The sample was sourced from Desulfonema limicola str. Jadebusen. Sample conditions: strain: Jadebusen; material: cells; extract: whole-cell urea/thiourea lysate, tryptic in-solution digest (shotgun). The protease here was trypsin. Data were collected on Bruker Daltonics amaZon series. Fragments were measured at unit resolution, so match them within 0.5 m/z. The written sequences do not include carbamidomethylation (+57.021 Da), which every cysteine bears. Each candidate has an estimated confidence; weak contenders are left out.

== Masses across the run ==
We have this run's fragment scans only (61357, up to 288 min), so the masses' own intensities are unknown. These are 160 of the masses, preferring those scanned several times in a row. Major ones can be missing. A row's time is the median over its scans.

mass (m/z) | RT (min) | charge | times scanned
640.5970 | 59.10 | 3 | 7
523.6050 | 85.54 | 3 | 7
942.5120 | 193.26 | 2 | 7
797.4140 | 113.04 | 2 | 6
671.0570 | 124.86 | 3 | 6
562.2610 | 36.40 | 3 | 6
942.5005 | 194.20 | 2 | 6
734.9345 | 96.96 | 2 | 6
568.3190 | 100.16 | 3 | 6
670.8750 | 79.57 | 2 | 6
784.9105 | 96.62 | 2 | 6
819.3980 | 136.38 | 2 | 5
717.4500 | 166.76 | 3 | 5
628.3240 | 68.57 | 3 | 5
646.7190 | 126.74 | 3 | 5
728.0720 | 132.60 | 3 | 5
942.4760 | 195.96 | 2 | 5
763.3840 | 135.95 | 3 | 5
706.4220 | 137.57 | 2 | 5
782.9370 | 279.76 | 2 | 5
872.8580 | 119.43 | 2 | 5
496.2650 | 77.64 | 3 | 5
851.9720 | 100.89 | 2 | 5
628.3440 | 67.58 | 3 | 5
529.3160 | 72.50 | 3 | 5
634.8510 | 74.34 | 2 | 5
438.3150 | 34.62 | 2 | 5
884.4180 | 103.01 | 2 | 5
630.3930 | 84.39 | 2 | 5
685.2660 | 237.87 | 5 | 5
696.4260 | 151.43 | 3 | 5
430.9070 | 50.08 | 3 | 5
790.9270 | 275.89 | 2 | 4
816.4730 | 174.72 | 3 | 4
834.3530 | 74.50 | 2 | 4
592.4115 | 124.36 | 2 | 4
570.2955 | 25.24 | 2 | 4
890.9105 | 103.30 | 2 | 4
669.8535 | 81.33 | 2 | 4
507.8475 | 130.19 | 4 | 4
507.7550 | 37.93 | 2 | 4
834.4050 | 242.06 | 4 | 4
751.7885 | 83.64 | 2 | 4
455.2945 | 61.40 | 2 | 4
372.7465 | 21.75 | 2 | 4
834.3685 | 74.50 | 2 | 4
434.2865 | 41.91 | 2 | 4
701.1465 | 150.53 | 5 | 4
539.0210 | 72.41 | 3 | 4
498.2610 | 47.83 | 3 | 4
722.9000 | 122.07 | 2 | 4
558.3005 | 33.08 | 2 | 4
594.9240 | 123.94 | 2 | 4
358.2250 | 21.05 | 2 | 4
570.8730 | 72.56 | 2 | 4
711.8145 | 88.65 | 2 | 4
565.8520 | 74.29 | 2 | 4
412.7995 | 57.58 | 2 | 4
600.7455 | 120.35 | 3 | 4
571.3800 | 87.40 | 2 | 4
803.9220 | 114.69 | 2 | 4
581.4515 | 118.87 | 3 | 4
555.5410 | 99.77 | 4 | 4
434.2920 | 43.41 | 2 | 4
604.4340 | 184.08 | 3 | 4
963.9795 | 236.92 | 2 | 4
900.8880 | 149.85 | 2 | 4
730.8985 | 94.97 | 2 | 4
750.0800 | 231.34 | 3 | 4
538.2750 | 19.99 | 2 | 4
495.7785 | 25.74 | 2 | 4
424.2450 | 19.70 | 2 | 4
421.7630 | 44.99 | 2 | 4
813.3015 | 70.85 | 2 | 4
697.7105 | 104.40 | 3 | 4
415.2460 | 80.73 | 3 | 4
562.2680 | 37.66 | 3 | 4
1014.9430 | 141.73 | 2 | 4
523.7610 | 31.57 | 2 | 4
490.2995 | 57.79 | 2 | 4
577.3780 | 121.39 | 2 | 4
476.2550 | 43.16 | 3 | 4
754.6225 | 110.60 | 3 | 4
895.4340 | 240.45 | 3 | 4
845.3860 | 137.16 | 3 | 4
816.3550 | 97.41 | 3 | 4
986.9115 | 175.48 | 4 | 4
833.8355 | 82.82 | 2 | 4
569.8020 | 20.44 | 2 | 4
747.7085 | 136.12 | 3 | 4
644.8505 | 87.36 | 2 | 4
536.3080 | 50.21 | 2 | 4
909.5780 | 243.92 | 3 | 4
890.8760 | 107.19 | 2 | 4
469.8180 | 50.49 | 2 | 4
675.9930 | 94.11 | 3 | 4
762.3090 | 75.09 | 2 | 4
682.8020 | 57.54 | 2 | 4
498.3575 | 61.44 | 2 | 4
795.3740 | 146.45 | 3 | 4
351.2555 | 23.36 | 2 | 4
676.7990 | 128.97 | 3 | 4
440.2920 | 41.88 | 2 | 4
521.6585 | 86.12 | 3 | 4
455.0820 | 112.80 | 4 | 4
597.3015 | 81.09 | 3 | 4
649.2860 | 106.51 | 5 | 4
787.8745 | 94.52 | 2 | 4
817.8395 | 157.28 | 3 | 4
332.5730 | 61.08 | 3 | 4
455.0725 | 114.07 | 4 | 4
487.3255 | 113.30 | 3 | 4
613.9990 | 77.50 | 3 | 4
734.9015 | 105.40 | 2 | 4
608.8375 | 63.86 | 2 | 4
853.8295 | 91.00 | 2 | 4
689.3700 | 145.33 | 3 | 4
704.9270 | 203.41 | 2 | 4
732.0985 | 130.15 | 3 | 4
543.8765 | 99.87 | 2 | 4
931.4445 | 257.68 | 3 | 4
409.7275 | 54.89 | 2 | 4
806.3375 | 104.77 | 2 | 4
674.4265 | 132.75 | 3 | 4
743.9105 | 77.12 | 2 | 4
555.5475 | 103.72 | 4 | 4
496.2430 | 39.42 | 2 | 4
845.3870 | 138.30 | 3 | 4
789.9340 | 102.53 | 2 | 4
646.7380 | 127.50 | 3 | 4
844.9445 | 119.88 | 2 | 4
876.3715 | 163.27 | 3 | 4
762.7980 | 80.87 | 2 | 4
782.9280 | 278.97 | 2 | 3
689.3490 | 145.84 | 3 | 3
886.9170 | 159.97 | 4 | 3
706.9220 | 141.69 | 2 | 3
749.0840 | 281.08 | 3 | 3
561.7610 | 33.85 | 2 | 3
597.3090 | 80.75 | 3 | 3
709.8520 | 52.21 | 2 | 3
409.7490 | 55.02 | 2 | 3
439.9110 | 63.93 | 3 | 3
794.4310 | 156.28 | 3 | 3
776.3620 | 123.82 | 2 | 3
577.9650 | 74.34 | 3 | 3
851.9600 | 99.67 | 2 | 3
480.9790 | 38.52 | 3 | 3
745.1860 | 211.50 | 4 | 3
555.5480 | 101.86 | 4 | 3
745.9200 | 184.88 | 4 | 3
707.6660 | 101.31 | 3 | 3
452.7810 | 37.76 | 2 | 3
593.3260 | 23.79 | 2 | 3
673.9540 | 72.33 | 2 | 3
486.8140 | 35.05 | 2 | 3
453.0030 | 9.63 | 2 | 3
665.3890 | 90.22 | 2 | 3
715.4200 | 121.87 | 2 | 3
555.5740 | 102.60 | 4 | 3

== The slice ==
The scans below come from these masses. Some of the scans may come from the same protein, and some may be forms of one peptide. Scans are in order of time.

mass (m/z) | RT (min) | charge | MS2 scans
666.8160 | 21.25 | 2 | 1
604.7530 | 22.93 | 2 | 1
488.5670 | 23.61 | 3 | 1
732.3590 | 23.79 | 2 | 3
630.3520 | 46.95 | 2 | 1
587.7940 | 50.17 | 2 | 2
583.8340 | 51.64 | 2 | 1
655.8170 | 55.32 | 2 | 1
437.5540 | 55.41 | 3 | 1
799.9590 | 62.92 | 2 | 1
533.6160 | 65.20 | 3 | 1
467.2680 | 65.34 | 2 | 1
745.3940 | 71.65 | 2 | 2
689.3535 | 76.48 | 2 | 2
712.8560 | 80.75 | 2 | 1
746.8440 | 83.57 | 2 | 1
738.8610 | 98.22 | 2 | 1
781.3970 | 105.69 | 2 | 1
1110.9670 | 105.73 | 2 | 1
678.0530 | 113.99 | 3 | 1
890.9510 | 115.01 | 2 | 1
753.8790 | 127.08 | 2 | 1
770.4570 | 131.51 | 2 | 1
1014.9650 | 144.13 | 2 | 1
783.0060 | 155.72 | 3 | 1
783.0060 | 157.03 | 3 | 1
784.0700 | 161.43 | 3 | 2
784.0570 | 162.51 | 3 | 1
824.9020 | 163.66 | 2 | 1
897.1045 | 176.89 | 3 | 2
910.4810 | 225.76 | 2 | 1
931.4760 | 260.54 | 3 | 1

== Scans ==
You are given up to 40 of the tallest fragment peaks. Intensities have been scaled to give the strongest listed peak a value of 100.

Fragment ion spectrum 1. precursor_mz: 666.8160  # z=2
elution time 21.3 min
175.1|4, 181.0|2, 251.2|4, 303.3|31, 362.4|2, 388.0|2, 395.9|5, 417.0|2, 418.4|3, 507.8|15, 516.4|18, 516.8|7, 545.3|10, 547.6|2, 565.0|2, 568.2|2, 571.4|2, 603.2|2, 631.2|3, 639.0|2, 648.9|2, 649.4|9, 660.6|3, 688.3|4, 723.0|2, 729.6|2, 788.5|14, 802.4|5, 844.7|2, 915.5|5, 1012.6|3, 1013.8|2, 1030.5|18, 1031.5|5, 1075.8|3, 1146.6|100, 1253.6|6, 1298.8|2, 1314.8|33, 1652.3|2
Annotation: 175.1 -> y1 +R, 303.3 -> y2 +K, 418.4 -> y3 +D, 788.5 -> y7, 516.4 -> y9^2 +QD, 1146.6 -> y10 +D, 545.3 -> b5, 802.4 -> b8 +EGA, 915.5 -> b9 +I, 1030.5 -> b10 +D, 1012.6 -> b10-H2O
Leading candidate: ADDQDEGAIDKR
Estimated confidence: very high, 99%

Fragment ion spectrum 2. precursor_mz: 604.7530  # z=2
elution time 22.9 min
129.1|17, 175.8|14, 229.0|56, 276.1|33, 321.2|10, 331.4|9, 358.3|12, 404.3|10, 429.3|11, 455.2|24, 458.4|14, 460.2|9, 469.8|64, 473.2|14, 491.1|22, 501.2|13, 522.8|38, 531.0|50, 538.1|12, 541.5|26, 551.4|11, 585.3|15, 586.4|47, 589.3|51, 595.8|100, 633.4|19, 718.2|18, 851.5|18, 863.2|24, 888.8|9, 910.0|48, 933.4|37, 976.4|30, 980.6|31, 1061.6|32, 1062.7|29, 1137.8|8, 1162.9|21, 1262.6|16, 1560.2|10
Annotation: 276.1 -> y2 +KE, 404.3 -> y4 +GA, 851.5 -> y8, 980.6 -> y9 +E, 229.0 -> b2 +LD, 358.3 -> b3 +E, 429.3 -> b4 +A, 589.3 -> b5 +C, 718.2 -> b6 +E, 933.4 -> b9 +SGA, 1061.6 -> b10 +K, 473.2 -> y5-H2O, 491.1 -> y5 or y9^2, 595.8 -> p-H2O^2
Leading candidate: LDEACESGAKE
Estimated confidence: very high, 99%

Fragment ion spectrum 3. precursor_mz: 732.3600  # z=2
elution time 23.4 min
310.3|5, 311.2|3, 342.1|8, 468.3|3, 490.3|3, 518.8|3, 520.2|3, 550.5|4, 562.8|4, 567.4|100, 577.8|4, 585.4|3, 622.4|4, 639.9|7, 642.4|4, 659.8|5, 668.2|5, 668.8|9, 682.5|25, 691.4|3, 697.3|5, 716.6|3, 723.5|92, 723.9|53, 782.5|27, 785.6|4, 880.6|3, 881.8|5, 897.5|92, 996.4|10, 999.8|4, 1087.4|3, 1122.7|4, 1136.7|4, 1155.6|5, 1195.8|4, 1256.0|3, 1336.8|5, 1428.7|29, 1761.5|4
Annotation: 310.3 -> y2 +YK, 468.3 -> y4 +GT, 567.4 -> y5 +V, 682.5 -> y6 +D, 1122.7 -> y10, 639.9 -> y11^2 +R, 782.5 -> b7, 897.5 -> b8 +D, 996.4 -> b9 +V, 550.5 -> y5-NH3, 880.6 -> b8-NH3, 1136.7 -> b11-H2O, 723.5 -> p-H2O^2
Leading candidate: ANRPNNDDVGTYK
Estimated confidence: very high, 99%

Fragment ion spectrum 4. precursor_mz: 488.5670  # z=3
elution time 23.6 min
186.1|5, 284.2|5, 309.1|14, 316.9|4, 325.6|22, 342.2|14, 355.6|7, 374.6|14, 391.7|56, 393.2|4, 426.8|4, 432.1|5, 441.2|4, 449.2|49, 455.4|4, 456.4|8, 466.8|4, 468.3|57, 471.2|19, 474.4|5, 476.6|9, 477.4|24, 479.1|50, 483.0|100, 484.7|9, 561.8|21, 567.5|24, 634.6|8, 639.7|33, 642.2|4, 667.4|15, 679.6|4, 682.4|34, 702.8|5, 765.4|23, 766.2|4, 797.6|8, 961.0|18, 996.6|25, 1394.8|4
The same neutral mass as scan 3, in a different charge state and at about the same time. Recurring here: scan 3's b9, y4, y5, y6 and y11^2.
Annotation: 468.3 -> y4, 567.5 -> y5 +V, 284.2 -> y5^2, 682.4 -> y6 +D, 797.6 -> y7 +D, 456.4 -> y8^2 +N, 561.8 -> y10^2 +PN, 639.7 -> y11^2 +R, 186.1 -> b2 +AN, 342.2 -> b3 +R, 667.4 -> b6 +PNN, 391.7 -> b7^2 +D, 449.2 -> b8^2 +D, 996.6 -> b9 +V, 765.4 -> b7-NH3, 325.6 -> b6-H2O^2 or b6-NH3^2, 483.0 -> p-H2O^3
Leading candidate: ANRPNNDDVGTYK
Estimated confidence: very high, 99%

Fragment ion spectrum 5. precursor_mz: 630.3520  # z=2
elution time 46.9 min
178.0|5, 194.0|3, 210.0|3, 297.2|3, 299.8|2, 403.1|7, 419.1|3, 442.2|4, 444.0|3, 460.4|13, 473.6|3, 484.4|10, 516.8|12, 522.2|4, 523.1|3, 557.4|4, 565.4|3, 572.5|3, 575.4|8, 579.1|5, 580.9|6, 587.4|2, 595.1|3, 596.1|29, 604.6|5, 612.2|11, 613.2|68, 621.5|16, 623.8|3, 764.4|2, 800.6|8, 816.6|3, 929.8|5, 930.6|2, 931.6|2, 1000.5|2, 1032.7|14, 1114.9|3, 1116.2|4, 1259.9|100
Annotation: 460.4 -> y4, 575.4 -> y5 +D, 816.6 -> y7 +KL, 473.6 -> y8^2 +E, 1032.7 -> y9 +S, 516.8 -> y9^2, 580.9 -> y10^2 +Q, 572.5 -> b5, 800.6 -> b7 +LD, 1000.5 -> b9 +EA, 557.4 -> y5-H2O, 297.2 -> b3-H2O, 621.5 -> p-H2O^2
Leading candidate: VQSEKLDEALK
Estimated confidence: very high, 99%

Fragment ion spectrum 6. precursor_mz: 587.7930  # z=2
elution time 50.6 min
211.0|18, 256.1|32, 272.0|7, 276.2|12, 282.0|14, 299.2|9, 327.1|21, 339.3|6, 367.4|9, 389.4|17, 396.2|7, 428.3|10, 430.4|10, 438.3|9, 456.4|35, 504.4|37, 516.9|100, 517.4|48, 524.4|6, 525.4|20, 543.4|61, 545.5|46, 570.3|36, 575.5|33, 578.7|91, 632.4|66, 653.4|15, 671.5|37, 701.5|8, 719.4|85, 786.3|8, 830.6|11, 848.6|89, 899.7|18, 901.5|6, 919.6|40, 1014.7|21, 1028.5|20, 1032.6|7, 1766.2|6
Annotation: 276.2 -> y2 +EK, 389.4 -> y3 +L, 504.4 -> y4 +D, 575.5 -> y5 +A, 632.4 -> y6 +G, 719.4 -> y7 +S, 848.6 -> y8 +E, 919.6 -> y9 +A, 1032.6 -> y10 +L, 516.9 -> y10^2, 256.1 -> b3 +AAL, 327.1 -> b4 +A, 456.4 -> b5 +E, 543.4 -> b6 +S, 671.5 -> b8 +GA, 786.3 -> b9 +D, 899.7 -> b10 +L, 1028.5 -> b11 +E, 701.5 -> y7-H2O, 830.6 -> y8-H2O, 901.5 -> y9-H2O, 1014.7 -> y10-H2O, 438.3 -> b5-H2O, 525.4 -> b6-H2O, 653.4 -> b8-H2O, 299.2 -> a4, 428.3 -> a5, 578.7 -> p-H2O^2
Leading candidate: AALAESGADLEK
Estimated confidence: very high, 99%

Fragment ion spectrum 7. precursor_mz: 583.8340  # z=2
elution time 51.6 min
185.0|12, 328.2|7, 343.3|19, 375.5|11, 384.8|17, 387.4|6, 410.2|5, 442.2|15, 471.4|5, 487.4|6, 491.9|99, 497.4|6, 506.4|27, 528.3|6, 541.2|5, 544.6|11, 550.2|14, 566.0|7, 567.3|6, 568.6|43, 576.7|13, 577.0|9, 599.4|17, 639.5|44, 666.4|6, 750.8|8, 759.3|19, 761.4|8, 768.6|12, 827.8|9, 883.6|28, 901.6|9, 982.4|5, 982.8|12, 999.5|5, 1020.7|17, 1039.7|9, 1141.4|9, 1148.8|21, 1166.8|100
Annotation: 343.3 -> y3 +PVK, 471.4 -> y4 +K, 568.6 -> y5 +P, 639.5 -> y6 +A, 768.6 -> y7 +E, 384.8 -> y7^2, 883.6 -> y8 +D, 442.2 -> y8^2, 982.8 -> y9 +V, 491.9 -> y9^2, 185.0 -> b2 +AL, 528.3 -> b5 +VDE, 599.4 -> b6 +A, 1020.7 -> b10
Leading candidate: ALVDEAPKPVK
Estimated confidence: very high, 99%

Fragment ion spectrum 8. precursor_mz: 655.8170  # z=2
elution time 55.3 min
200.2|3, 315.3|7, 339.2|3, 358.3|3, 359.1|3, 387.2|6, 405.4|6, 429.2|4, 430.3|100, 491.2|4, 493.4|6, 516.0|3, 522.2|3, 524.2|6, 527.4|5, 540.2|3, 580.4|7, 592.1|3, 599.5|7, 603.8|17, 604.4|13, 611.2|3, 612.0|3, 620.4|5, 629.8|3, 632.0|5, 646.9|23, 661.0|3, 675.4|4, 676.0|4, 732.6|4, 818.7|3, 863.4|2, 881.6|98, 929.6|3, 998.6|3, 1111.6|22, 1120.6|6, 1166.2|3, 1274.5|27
Annotation: 493.4 -> y4, 580.4 -> y5 +S, 881.6 -> y8 +PGF, 1111.6 -> y10 +DD, 620.4 -> y11^2 +K, 200.2 -> b2 +AK, 315.3 -> b3 +D, 430.3 -> b4 +D, 527.4 -> b5 +P, 405.4 -> y3-NH3, 646.9 -> p-H2O^2
Leading candidate: AKDDPGFSAQFK
Estimated confidence: very high, 99%

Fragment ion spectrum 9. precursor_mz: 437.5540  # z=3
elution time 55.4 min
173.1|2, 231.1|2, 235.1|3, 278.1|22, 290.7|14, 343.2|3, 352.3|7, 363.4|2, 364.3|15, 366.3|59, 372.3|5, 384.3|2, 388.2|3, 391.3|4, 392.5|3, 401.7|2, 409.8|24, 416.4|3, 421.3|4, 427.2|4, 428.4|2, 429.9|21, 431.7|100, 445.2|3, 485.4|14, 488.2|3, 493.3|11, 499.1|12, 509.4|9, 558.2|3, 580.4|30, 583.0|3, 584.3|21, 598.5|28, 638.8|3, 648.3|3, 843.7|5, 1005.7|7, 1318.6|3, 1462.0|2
Annotation: 493.3 -> y4, 580.4 -> y5 +S, 290.7 -> y5^2, 364.3 -> y6^2 +F, 499.1 -> y9^2 +DPG, 584.3 -> b6, 366.3 -> b7^2 +F, 409.8 -> b8^2 +S, 445.2 -> b9^2 +A, 509.4 -> b10^2 +Q, 583.0 -> b11^2 +F, 431.7 -> p-H2O^3
Leading candidate: AKDDPGFSAQFK
Estimated confidence: very high, 99%

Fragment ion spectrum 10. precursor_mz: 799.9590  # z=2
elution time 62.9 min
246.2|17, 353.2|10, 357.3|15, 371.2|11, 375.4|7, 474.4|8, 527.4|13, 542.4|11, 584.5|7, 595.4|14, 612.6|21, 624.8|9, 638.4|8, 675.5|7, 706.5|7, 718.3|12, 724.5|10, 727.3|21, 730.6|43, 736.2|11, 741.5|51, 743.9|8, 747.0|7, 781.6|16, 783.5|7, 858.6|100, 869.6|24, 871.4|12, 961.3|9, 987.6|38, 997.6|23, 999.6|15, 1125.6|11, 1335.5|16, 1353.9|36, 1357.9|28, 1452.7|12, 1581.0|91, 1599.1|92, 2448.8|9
Annotation: 246.2 -> y2 +VK, 375.4 -> y3 +E, 474.4 -> y4 +V, 730.6 -> y7 +GAQ, 858.6 -> y9 +GA, 987.6 -> y10 +E, 1357.9 -> y13 +EQL, 743.9 -> y14^2 +K, 371.2 -> b3 +IKE, 612.6 -> b5 +QL, 741.5 -> b6 +E, 869.6 -> b8 +GA, 997.6 -> b10 +GA, 1125.6 -> b11 +Q, 1353.9 -> b13 +VE, 1452.7 -> b14 +V, 727.3 -> b14^2, 357.3 -> y3-H2O, 783.5 -> y8-H2O, 353.2 -> b3-H2O, 595.4 -> b5-NH3, 724.5 -> b6-NH3, 781.6 -> b7-NH3
Leading candidate: IKEQLEGAGAQVEVK
Estimated confidence: very high, 99%

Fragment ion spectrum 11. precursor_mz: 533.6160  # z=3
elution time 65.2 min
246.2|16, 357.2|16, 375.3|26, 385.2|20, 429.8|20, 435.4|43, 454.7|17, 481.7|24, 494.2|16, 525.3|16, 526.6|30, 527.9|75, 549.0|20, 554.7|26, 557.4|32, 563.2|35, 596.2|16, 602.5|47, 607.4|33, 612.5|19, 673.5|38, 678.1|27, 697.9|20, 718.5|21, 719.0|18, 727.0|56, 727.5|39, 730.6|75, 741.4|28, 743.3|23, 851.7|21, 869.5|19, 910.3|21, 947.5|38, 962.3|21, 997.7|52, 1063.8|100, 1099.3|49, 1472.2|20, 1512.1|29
The same neutral mass as scan 10, in a different charge state, but 2 min later. Shared peaks include scan 10's b5, b6, b8, b10, b14^2, y2, y3 and y7.
Annotation: 246.2 -> y2 +VK, 375.3 -> y3 +E, 602.5 -> y5 +QV, 673.5 -> y6 +A, 730.6 -> y7 +G, 429.8 -> y9^2 +GA, 494.2 -> y10^2 +E, 743.3 -> y14^2, 612.5 -> b5, 741.4 -> b6 +E, 869.5 -> b8 +GA, 435.4 -> b8^2, 997.7 -> b10 +GA, 563.2 -> b11^2 +Q, 727.0 -> b14^2 +VEV, 554.7 -> b11-H2O^2 or b11-NH3^2, 527.9 -> p-H2O^3
Leading candidate: IKEQLEGAGAQVEVK
Estimated confidence: very high, 99%

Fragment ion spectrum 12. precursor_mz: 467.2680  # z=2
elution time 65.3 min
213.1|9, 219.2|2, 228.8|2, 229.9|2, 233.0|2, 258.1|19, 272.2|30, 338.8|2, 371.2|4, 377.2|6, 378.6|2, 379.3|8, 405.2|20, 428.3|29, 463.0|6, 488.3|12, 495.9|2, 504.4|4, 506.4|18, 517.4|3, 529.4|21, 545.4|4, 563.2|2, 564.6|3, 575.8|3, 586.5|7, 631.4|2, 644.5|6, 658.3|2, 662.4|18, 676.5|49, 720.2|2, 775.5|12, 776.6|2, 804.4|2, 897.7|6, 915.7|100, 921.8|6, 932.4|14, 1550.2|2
Annotation: 272.2 -> y2 +PR, 371.2 -> y3 +V, 428.3 -> y4 +G, 529.4 -> y5 +T, 676.5 -> y6 +F, 775.5 -> y7 +V, 258.1 -> b3 +TGV, 405.2 -> b4 +F, 506.4 -> b5 +T, 563.2 -> b6 +G, 662.4 -> b7 +V, 658.3 -> y6-H2O, 379.3 -> y7-H2O^2, 488.3 -> b5-H2O, 545.4 -> b6-H2O, 644.5 -> b7-H2O, 377.2 -> a4, 776.6 -> y7 isotope
Leading candidate: TGVFTGVPR
Estimated confidence: very high, 99%

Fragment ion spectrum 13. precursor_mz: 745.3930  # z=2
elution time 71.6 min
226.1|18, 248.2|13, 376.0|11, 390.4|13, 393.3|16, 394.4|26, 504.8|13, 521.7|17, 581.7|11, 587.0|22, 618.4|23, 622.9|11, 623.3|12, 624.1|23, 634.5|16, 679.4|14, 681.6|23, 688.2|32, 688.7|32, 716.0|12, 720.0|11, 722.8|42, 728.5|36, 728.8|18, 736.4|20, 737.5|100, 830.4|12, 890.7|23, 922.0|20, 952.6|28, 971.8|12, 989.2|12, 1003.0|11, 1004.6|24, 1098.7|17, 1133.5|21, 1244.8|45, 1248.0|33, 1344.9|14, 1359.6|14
Annotation: 393.3 -> y3 +FVK, 634.5 -> y5 +LQ, 890.7 -> y7 +QQ, 1004.6 -> y8 +N, 1133.5 -> y9 +E, 624.1 -> y10^2 +I, 688.2 -> y11^2 +K, 728.5 -> b6, 1244.8 -> b10, 622.9 -> b10^2, 226.1 -> b2-H2O, 952.6 -> b8-NH3, 736.4 -> p-H2O^2
Leading candidate: DKIENQQLQFVK
Estimated confidence: very high, 99%

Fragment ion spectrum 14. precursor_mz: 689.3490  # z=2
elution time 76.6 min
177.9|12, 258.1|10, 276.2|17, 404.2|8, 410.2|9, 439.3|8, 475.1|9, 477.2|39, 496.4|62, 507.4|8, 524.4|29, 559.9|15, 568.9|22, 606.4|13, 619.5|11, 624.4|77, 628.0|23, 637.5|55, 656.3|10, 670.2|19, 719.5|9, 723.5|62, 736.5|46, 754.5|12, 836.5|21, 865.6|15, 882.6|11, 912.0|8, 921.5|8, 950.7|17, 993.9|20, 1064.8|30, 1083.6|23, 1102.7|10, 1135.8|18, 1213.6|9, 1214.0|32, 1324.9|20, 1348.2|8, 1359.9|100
Annotation: 276.2 -> y2 +EK, 439.3 -> y3 +Y, 496.4 -> y4 +G, 624.4 -> y5 +Q, 723.5 -> y6 +V, 836.5 -> y7 +L, 950.7 -> y8 +N, 1064.8 -> y9 +N, 1135.8 -> y10 +A, 754.5 -> b7, 882.6 -> b8 +Q, 1102.7 -> b10 +GY, 606.4 -> y5-H2O, 410.2 -> b4-H2O, 524.4 -> b5-H2O, 637.5 -> b6-H2O, 736.5 -> b7-H2O, 865.6 -> b8-NH3, 921.5 -> b9-H2O, 1213.6 -> b11-H2O
Leading candidate: EIANNLVQGYEK
Estimated confidence: very high, 99%

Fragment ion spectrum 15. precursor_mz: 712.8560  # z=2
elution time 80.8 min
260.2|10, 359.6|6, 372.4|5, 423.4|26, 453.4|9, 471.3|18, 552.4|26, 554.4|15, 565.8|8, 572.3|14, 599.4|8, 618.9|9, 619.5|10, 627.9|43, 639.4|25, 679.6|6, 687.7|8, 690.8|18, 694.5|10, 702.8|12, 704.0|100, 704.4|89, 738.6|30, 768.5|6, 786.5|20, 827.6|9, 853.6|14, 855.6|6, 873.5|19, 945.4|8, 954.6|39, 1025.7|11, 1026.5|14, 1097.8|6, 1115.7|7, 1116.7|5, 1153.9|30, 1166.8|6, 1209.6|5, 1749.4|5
Annotation: 423.4 -> y3 +IYK, 552.4 -> y4 +E, 639.4 -> y5 +S, 738.6 -> y6 +V, 853.6 -> y7 +D, 954.6 -> y8 +T, 1025.7 -> y9 +A, 1153.9 -> y11 +GA, 627.9 -> y12^2 +T, 471.3 -> b6, 572.3 -> b7 +T, 687.7 -> b8 +D, 786.5 -> b9 +V, 873.5 -> b10 +S, 1115.7 -> b12 +EI, 618.9 -> y12-H2O^2, 453.4 -> b6-H2O, 554.4 -> b7-H2O, 768.5 -> b9-H2O, 855.6 -> b10-H2O, 1097.8 -> b12-H2O, 372.4 -> a5, 704.0 -> p-H2O^2, 1116.7 -> b12 isotope
Leading candidate: AVTGAATDVSEIYK
Estimated confidence: very high, 99%

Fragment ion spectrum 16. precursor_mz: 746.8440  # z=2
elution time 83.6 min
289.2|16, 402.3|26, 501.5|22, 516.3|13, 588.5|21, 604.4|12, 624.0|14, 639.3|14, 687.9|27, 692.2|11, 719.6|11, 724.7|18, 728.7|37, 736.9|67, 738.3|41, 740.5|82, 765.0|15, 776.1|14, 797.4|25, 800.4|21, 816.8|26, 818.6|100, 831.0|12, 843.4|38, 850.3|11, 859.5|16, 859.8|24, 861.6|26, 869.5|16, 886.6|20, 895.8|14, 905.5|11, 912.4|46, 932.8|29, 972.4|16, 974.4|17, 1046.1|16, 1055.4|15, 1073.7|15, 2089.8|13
Annotation: 289.2 -> y2 +NR, 402.3 -> y3 +I, 501.5 -> y4 +V, 588.5 -> y5 +S, 818.6 -> y7 +TE, 905.5 -> b8, 974.4 -> b9-H2O, 738.3 -> p-H2O^2
Leading candidate: EDDDSLTESVINR
Estimated confidence: very high, 99%

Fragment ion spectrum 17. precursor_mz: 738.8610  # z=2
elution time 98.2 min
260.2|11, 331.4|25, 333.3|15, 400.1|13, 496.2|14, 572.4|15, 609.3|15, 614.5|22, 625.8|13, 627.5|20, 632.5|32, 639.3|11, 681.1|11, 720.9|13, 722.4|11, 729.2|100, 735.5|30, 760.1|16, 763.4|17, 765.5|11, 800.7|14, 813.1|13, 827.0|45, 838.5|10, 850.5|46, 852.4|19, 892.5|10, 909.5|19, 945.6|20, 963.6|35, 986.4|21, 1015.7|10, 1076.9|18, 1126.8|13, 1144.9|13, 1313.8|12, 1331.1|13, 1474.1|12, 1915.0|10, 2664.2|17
Annotation: 333.3 -> y3 +SVK, 735.5 -> y7, 850.5 -> y8 +D, 963.6 -> y9 +L, 1076.9 -> y10 +L, 627.5 -> b6, 1144.9 -> b11, 945.6 -> y9-H2O, 496.2 -> b5-H2O, 609.3 -> b6-H2O, 838.5 -> b8-H2O, 909.5 -> b9-H2O, 1126.8 -> b11-H2O, 1313.8 -> b13-NH3
Leading candidate: EALSLLDNAGCSVK
Estimated confidence: high, 90%

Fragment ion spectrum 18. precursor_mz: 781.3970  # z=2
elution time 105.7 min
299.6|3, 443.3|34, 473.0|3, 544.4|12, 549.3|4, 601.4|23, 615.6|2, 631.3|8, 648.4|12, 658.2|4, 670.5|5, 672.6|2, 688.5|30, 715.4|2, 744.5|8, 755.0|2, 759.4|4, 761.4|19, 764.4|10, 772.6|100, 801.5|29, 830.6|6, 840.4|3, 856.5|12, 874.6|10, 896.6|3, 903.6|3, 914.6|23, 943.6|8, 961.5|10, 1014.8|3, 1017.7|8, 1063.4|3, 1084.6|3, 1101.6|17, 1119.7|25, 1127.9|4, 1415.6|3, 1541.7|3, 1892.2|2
Annotation: 443.3 -> y4, 544.4 -> y5 +T, 601.4 -> y6 +G, 688.5 -> y7 +S, 801.5 -> y8 +L, 914.6 -> y9 +I, 1127.9 -> y11 +NV, 549.3 -> b5, 648.4 -> b6 +V, 761.4 -> b7 +I, 874.6 -> b8 +L, 961.5 -> b9 +S, 1119.7 -> b11 +GT, 670.5 -> y7-H2O, 896.6 -> y9-H2O, 631.3 -> b6-NH3, 744.5 -> b7-NH3, 856.5 -> b8-H2O, 943.6 -> b9-H2O, 1101.6 -> b11-H2O, 772.6 -> p-H2O^2
Leading candidate: MDGMNVILSGTPQAK
Estimated confidence: very high, 99%

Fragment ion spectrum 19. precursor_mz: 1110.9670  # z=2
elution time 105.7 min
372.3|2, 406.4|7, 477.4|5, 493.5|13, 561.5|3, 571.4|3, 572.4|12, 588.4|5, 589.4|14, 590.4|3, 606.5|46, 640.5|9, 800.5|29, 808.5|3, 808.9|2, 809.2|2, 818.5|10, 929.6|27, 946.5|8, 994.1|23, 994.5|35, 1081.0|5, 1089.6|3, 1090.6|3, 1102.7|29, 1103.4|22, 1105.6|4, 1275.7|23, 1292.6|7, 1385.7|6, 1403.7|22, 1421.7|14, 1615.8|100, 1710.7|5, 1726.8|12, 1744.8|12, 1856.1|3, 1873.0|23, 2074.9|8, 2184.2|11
Annotation: 406.4 -> y3 +CVK, 493.5 -> y4 +S, 640.5 -> y5 +F, 800.5 -> y6 +C, 929.6 -> y7 +E, 1275.7 -> y9 +CW, 1403.7 -> y10 +Q, 1615.8 -> y12 +PD, 808.5 -> y12^2, 1744.8 -> y13 +E, 1873.0 -> y14 +Q, 994.1 -> y15^2 +N, 477.4 -> b4, 606.5 -> b5 +E, 818.5 -> b7 +PD, 946.5 -> b8 +Q, 1292.6 -> b10 +CW, 1421.7 -> b11 +E, 2074.9 -> b16, 1385.7 -> y10-H2O, 1726.8 -> y13-H2O, 588.4 -> b5-H2O, 589.4 -> b5-NH3, 1089.6 -> b9-NH3, 1710.7 -> b13-H2O, 590.4 -> b5-NH3 isotope
Leading candidate: AYNQEPDQCWECFSCVK
Estimated confidence: very high, 99%

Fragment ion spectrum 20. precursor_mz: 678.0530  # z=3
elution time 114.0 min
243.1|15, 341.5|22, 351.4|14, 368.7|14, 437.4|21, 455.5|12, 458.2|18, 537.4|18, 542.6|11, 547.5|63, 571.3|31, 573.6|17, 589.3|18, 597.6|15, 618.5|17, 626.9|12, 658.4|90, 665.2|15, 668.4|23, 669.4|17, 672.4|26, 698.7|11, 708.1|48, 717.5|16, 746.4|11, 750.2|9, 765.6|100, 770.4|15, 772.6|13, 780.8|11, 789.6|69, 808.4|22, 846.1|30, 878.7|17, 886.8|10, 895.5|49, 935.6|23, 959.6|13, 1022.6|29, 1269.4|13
Annotation: 537.4 -> y10^2, 658.4 -> y12^2 +NK, 708.1 -> y13^2 +V, 789.6 -> y14^2 +Y, 846.1 -> y15^2 +I, 895.5 -> y16^2 +V, 597.6 -> y16^3, 243.1 -> b2 +IE, 455.5 -> b4 +VI, 717.5 -> b6 +YV, 959.6 -> b8 +NK, 626.9 -> b11^2 +PPV, 437.4 -> b4-H2O, 672.4 -> p-H2O^3
Leading candidate: IEVIYVNKPPVINSSMTK
Estimated confidence: high, 90%

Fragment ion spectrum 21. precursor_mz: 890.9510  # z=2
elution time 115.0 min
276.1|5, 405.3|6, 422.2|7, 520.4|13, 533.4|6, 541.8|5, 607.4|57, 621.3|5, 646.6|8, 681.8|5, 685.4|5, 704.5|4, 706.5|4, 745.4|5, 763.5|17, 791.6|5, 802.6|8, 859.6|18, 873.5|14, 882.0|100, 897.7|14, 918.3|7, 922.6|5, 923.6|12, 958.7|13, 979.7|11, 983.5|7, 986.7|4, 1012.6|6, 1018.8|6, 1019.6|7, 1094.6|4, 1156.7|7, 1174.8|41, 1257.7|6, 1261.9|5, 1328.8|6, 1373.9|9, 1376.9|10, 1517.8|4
Annotation: 405.3 -> y3 +ETR, 520.4 -> y4 +D, 607.4 -> y5 +S, 706.5 -> y6 +V, 763.5 -> y7 +G, 979.7 -> y9 +SE, 1094.6 -> y10 +D, 1257.7 -> y11 +Y, 1328.8 -> y12 +A, 802.6 -> b7, 1018.8 -> b9 +SE, 1174.8 -> b11 +GV, 1261.9 -> b12 +S, 1376.9 -> b13 +D, 745.4 -> y7-H2O, 1156.7 -> b11-H2O, 882.0 -> p-H2O^2
Leading candidate: IIIIAYDSEGVSDETR
Estimated confidence: very high, 99%

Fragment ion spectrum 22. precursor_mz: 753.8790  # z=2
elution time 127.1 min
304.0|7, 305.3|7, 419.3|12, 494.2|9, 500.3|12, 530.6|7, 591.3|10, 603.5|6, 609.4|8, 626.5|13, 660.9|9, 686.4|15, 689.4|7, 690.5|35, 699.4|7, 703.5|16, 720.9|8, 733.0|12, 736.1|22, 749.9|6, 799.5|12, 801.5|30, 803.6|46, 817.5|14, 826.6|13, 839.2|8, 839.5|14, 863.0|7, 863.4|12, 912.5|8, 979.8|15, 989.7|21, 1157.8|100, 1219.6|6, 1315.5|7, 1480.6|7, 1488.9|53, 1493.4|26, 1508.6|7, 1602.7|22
Annotation: 305.3 -> y3 +TGK, 419.3 -> y4 +N, 603.5 -> y6 +IA, 690.5 -> y7 +S, 803.6 -> y8 +L, 989.7 -> y9 +W, 1157.8 -> y11 +PA, 660.9 -> y12^2 +Y, 689.4 -> y13^2 +G, 817.5 -> b7, 500.3 -> b5-H2O, 686.4 -> b6-H2O, 799.5 -> b7-H2O
Leading candidate: EGYPAWLSIANTGK
Estimated confidence: very high, 99%

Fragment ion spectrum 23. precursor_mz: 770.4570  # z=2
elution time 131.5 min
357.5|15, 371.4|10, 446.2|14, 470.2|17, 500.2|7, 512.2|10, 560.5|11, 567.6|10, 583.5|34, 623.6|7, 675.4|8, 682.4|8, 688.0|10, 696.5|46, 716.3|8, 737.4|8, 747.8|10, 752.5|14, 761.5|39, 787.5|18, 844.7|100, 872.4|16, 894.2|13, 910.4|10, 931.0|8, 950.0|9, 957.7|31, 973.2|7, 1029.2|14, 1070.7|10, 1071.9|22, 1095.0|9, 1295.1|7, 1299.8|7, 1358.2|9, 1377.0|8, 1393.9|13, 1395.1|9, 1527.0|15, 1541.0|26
Annotation: 446.2 -> y4, 560.5 -> y5 +N, 787.5 -> y7 +NI, 844.7 -> y8 +G, 957.7 -> y9 +I, 1070.7 -> y10 +I, 371.4 -> b3 +LQE, 470.2 -> b4 +V, 583.5 -> b5 +I, 696.5 -> b6 +I, 1295.1 -> b12, 1393.9 -> b13 +V, 1377.0 -> b13-NH3, 761.5 -> p-H2O^2
Leading candidate: LQEVIIGNINSIVK
Estimated confidence: very high, 99%

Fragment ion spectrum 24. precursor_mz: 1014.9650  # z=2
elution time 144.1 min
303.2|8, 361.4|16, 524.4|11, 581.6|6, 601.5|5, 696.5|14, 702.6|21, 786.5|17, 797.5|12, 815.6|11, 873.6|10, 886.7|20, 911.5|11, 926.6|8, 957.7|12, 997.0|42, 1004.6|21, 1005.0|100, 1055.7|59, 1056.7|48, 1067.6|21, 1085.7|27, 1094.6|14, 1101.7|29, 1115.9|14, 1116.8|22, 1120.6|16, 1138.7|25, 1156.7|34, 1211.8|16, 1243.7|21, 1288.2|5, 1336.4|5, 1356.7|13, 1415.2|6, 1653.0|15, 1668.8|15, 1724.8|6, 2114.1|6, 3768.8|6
Annotation: 361.4 -> y3 +TLK, 524.4 -> y4 +Y, 581.6 -> y5 +G, 696.5 -> y6 +D, 797.5 -> y7 +T, 926.6 -> y8 +E, 1055.7 -> y9 +E, 1156.7 -> y10 +T, 1243.7 -> y11 +S, 1356.7 -> y12 +L, 957.7 -> y17^2, 786.5 -> b7, 873.6 -> b8 +S, 1668.8 -> b15, 1138.7 -> y10-H2O, 1085.7 -> b10-H2O, 1056.7 -> y9 isotope
Leading candidate: DLDSELLSTEETDGYTLK
Estimated confidence: very high, 99%

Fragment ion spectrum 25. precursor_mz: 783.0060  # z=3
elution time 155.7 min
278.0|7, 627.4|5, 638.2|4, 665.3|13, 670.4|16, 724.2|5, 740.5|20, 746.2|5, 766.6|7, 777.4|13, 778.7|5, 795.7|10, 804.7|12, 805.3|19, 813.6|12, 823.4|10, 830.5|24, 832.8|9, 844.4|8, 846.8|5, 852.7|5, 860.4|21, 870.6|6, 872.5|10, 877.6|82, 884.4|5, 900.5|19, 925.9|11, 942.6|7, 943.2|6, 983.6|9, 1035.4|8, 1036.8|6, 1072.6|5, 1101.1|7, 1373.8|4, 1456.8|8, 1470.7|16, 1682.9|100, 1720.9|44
Annotation: 665.3 -> y6, 877.6 -> y8 +VL, 804.7 -> y14^2, 1720.9 -> y15 +I, 942.6 -> y16^2 +Y, 627.4 -> b5, 740.5 -> b6 +I, 900.5 -> b7 +C, 670.4 -> b11^2, 1470.7 -> b12 +M, 1682.9 -> b14 +VL, 943.2 -> b16^2 +DS, 1035.4 -> b18^2 +NA, 1101.1 -> b19^2 +M, 795.7 -> y14-H2O^2, 872.5 -> a7, 777.4 -> p-H2O^3
Leading candidate: TACMYICPNDLMVLDSNAMK
Estimated confidence: high, 90%

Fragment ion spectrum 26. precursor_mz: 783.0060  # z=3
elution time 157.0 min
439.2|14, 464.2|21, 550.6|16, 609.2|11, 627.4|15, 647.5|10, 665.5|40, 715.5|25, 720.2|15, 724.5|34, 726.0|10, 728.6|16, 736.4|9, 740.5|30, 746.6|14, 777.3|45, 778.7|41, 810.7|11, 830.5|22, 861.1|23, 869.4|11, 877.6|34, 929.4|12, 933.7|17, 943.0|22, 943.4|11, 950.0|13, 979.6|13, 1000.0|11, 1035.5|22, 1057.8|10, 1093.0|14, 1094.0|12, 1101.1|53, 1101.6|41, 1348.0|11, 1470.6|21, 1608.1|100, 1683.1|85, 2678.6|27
The same precursor as scan 25. The peaks in common include scan 25's b5, b6, b12, b14, b18^2, b19^2, y6 and y8.
Annotation: 550.6 -> y5, 665.5 -> y6 +D, 778.7 -> y7 +L, 877.6 -> y8 +V, 724.5 -> y13^2, 1608.1 -> y14 +C, 861.1 -> y15^2 +I, 464.2 -> b4, 627.4 -> b5 +Y, 740.5 -> b6 +I, 1470.6 -> b12, 1683.1 -> b14 +VL, 1000.0 -> b17^2 +DSN, 1035.5 -> b18^2 +A, 1101.1 -> b19^2 +M, 647.5 -> y6-H2O, 715.5 -> y13-H2O^2, 933.7 -> y16-H2O^2, 979.6 -> b8-H2O, 777.3 -> p-H2O^3
Leading candidate: TACMYICPNDLMVLDSNAMK
Estimated confidence: high, 90%

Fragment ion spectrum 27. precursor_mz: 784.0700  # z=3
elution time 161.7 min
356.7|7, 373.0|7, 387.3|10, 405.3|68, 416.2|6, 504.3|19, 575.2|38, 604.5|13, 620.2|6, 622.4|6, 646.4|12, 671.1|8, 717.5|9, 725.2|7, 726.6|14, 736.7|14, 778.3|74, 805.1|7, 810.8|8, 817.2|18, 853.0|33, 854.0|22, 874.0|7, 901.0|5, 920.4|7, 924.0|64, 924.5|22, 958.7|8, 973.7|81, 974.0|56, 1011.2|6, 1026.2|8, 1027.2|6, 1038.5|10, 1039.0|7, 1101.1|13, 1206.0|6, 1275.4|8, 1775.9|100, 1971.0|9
Annotation: 405.3 -> y3 +EEK, 504.3 -> y4 +V, 575.2 -> y5 +A, 646.4 -> y6 +A, 874.0 -> y18^2, 604.5 -> b7, 853.0 -> b19^2, 1775.9 -> b20 +A, 924.0 -> b21^2 +A, 973.7 -> b22^2 +V, 1038.5 -> b23^2 +E, 387.3 -> y3-H2O, 717.5 -> y7 or b16^2, 817.2 -> b18^2 or y17-NH3^2, 778.3 -> p-H2O^3
Leading candidate: FGVSAAAPVAMMAAGTEAAAAVEEK
Estimated confidence: high, 90%

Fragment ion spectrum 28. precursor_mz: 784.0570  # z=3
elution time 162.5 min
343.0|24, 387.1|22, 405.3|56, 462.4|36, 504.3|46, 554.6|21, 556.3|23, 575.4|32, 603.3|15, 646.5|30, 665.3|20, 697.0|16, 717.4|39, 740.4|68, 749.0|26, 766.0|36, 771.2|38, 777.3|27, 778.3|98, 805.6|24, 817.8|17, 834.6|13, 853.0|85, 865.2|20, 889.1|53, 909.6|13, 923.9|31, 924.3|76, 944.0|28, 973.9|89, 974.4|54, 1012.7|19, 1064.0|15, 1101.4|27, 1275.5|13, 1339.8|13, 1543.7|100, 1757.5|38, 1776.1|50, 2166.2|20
Same precursor as scan 27. The peaks in common include scan 27's b19^2, b20, b21^2, b22^2, y3, y4, y5 and y6.
Annotation: 405.3 -> y3 +EEK, 504.3 -> y4 +V, 575.4 -> y5 +A, 646.5 -> y6 +A, 717.4 -> y7 +A, 740.4 -> y15^2, 909.6 -> y19^2, 462.4 -> b5, 817.8 -> b18^2, 853.0 -> b19^2 +A, 1776.1 -> b20 +A, 924.3 -> b21^2 +A, 973.9 -> b22^2 +V, 865.2 -> y18-H2O^2, 778.3 -> p-H2O^3
Leading candidate: FGVSAAAPVAMMAAGTEAAAAVEEK
Estimated confidence: high, 90%

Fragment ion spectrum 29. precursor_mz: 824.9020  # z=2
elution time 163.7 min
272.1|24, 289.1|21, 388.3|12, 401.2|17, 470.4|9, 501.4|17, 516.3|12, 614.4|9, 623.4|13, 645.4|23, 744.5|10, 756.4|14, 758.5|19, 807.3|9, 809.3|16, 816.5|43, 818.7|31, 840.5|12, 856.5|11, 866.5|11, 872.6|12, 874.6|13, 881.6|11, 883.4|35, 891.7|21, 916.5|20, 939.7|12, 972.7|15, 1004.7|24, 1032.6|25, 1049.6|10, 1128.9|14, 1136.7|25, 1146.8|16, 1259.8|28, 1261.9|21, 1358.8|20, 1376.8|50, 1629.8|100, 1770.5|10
Annotation: 272.1 -> y2 +PR, 401.2 -> y3 +E, 516.3 -> y4 +D, 645.4 -> y5 +E, 758.5 -> y6 +I, 972.7 -> y8 +DV, 891.7 -> b8, 1004.7 -> b9 +I, 840.5 -> y7-NH3
Leading candidate: SLFVMVDVIEDEPR
Estimated confidence: high, 90%

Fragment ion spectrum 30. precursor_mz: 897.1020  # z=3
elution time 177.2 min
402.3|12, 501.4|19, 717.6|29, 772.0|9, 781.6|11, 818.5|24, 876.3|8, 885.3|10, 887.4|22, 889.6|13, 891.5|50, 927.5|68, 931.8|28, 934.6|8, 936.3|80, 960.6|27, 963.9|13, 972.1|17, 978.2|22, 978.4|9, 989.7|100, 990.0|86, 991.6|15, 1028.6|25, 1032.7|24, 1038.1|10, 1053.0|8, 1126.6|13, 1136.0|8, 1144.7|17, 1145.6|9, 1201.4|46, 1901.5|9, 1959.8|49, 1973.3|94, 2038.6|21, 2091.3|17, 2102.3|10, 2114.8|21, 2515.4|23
Relative to scan 16, this peptide measures about 1196.61 Da heavier. The peaks in common include scan 16's y3, y4 and y7. Shifted by that mass: that scan's b8 to 2102.3 (b19 here).
Annotation: 402.3 -> y3 +INR, 501.4 -> y4 +V, 717.6 -> y6 +ES, 818.5 -> y7 +T, 931.8 -> y8 +L, 989.7 -> y17^2, 2091.3 -> y18 +I, 936.3 -> b17^2, 1973.3 -> b18 +T, 2102.3 -> b19 +E, 1144.7 -> b21^2 +SV, 1201.4 -> b22^2 +I, 2515.4 -> b23 +N, 927.5 -> b17-H2O^2, 978.2 -> b18-H2O^2, 781.6 -> a8, 891.5 -> p-H2O^3
Leading candidate: DVAAELIPIFKEDDDSLTESVINR
Estimated confidence: high, 90%

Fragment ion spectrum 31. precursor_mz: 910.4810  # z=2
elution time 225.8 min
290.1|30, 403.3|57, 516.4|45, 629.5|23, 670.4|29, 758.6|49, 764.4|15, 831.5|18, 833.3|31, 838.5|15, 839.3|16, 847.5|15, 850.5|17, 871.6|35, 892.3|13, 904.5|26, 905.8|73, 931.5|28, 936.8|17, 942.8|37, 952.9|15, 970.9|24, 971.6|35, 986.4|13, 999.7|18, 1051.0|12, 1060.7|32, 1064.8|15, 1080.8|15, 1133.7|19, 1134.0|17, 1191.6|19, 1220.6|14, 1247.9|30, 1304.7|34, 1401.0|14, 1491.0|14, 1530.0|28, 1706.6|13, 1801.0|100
Annotation: 290.1 -> y2 +DR, 403.3 -> y3 +L, 516.4 -> y4 +L, 629.5 -> y5 +I, 758.6 -> y6 +E, 871.6 -> y7 +L, 970.9 -> y8 +V, 1133.7 -> y9 +Y, 1247.9 -> y10 +N, 850.5 -> b8, 1191.6 -> b11 +VLE, 1304.7 -> b12 +I, 670.4 -> b7-NH3, 931.5 -> b9-H2O
Leading candidate: AAGMELNYVLEILLDR
Estimated confidence: very high, 99%

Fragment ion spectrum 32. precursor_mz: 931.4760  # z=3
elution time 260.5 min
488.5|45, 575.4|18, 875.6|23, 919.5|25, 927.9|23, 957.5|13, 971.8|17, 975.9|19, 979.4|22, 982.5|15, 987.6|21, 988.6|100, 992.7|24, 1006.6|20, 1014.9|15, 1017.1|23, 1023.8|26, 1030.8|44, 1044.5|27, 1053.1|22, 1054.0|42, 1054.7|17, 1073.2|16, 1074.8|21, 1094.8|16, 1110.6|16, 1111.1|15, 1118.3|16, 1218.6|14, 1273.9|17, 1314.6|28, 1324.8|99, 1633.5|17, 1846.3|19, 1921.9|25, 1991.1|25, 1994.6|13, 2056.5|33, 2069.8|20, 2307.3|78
Annotation: 488.5 -> y4, 575.4 -> y5 +S, 988.6 -> b18^2, 1053.1 -> b19^2 +E, 1273.9 -> b23^2, 979.4 -> b18-H2O^2, 1314.6 -> b24-H2O^2, 1044.5 -> b19-NH3^2 or b19-H2O^2
Leading candidate: ADITKDDVIEFIANMSVLELSELVK
Estimated confidence: high, 90%

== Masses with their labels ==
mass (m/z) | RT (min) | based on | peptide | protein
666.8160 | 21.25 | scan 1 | ADDQDEGAIDKR | adk
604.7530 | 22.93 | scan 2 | LDEACESGAKE | Uncharacterized protein (A0A975B3P2)
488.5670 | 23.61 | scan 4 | ANRPNNDDVGTYK | Ig domain-containing protein (A0A975GHS4)
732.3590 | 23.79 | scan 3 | ANRPNNDDVGTYK | Ig domain-containing protein (A0A975GHS4)
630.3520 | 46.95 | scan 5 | VQSEKLDEALK | adk
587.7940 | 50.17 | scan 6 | AALAESGADLEK | tsf
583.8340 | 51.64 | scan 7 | ALVDEAPKPVK | rplL
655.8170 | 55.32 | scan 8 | AKDDPGFSAQFK | rnfG2
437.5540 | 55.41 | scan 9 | AKDDPGFSAQFK | rnfG2
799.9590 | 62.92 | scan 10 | IKEQLEGAGAQVEVK | rplL
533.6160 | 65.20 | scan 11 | IKEQLEGAGAQVEVK | rplL
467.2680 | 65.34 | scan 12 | TGVFTGVPR | Ig domain-containing protein (A0A975GHS4)
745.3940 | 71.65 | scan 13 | DKIENQQLQFVK | rnfG2
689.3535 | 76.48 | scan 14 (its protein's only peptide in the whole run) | EIANNLVQGYEK | tig (rests on one peptide)
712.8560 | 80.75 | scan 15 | AVTGAATDVSEIYK | rnfG2
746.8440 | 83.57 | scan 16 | EDDDSLTESVINR | Uncharacterized protein (A0A975BCL4)
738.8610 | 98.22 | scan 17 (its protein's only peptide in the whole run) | EALSLLDNAGCSVK | mttB (rests on one peptide)
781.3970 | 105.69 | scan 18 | MDGMNVILSGTPQAK | Ig domain-containing protein (A0A975GHS4)
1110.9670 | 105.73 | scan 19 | AYNQEPDQCWECFSCVK | aprB
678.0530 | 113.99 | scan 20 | IEVIYVNKPPVINSSMTK | Ig domain-containing protein (A0A975GHS4)
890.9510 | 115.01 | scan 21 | IIIIAYDSEGVSDETR | Ig domain-containing protein (A0A975GHS4)
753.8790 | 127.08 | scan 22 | EGYPAWLSIANTGK | Ig domain-containing protein (A0A975GHS4)
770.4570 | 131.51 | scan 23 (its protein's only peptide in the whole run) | LQEVIIGNINSIVK | 4Fe-4S ferredoxin iron-sulfur binding domain-containing protein, DUF4445 (A0A975B8T6) (rests on one peptide)
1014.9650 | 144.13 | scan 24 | DLDSELLSTEETDGYTLK | aprB
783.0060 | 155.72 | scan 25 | TACMYICPNDLMVLDSNAMK | aprB
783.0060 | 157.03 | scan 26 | TACMYICPNDLMVLDSNAMK | aprB
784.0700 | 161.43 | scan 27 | FGVSAAAPVAMMAAGTEAAAAVEEK | rplL
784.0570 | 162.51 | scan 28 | FGVSAAAPVAMMAAGTEAAAAVEEK | rplL
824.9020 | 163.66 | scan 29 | SLFVMVDVIEDEPR | Uncharacterized protein (A0A975B3P2)
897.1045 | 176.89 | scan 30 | DVAAELIPIFKEDDDSLTESVINR | Uncharacterized protein (A0A975BCL4)
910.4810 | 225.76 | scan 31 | AAGMELNYVLEILLDR | adk
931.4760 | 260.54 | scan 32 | ADITKDDVIEFIANMSVLELSELVK | rplL

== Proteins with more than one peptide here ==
- Scans 1, 5 and 31: 3 peptides of Adenylate kinase (adk, A0A975BBR9). These scans cover residues 91-117 and 163-174 of its 222 residues.
- Scans 2 and 29: 2 peptides of Uncharacterized protein (dnl_04370, A0A975B3P2). These scans cover residues 64-77 and 127-137 of its 137 residues.
- Scans 3, 4, 12, 18, 20, 21 and 22: 6 peptides of Ig domain-containing protein (dnl_40960, A0A975GHS4). These scans cover residues 440-452, 560-568, 655-668, 711-728, 766-780 and 879-894 of its 976 residues.
- Scans 7, 10, 11, 27, 28 and 32: 4 peptides of Large ribosomal subunit protein bL12 (rplL, A0A975B4V0). These scans cover residues 2-26, 32-56, 90-100 and 111-125 of its 125 residues.
- Scans 8, 9, 13 and 15: 3 peptides of Ion-translocating oxidoreductase complex subunit G (rnfG2, A0A975B7E0). These scans cover residues 31-42, 129-140 and 169-182 of its 197 residues.
- Scans 16 and 30: 2 peptides of Uncharacterized protein (dnl_52780, A0A975BCL4). These scans cover residues 37-60 of its 62 residues.
- Scans 19, 24, 25 and 26: 3 peptides of Adenylylsulfate reductase, subunit beta (aprB, A0A975GFL4). These scans cover residues 19-55 and 122-139 of its 145 residues.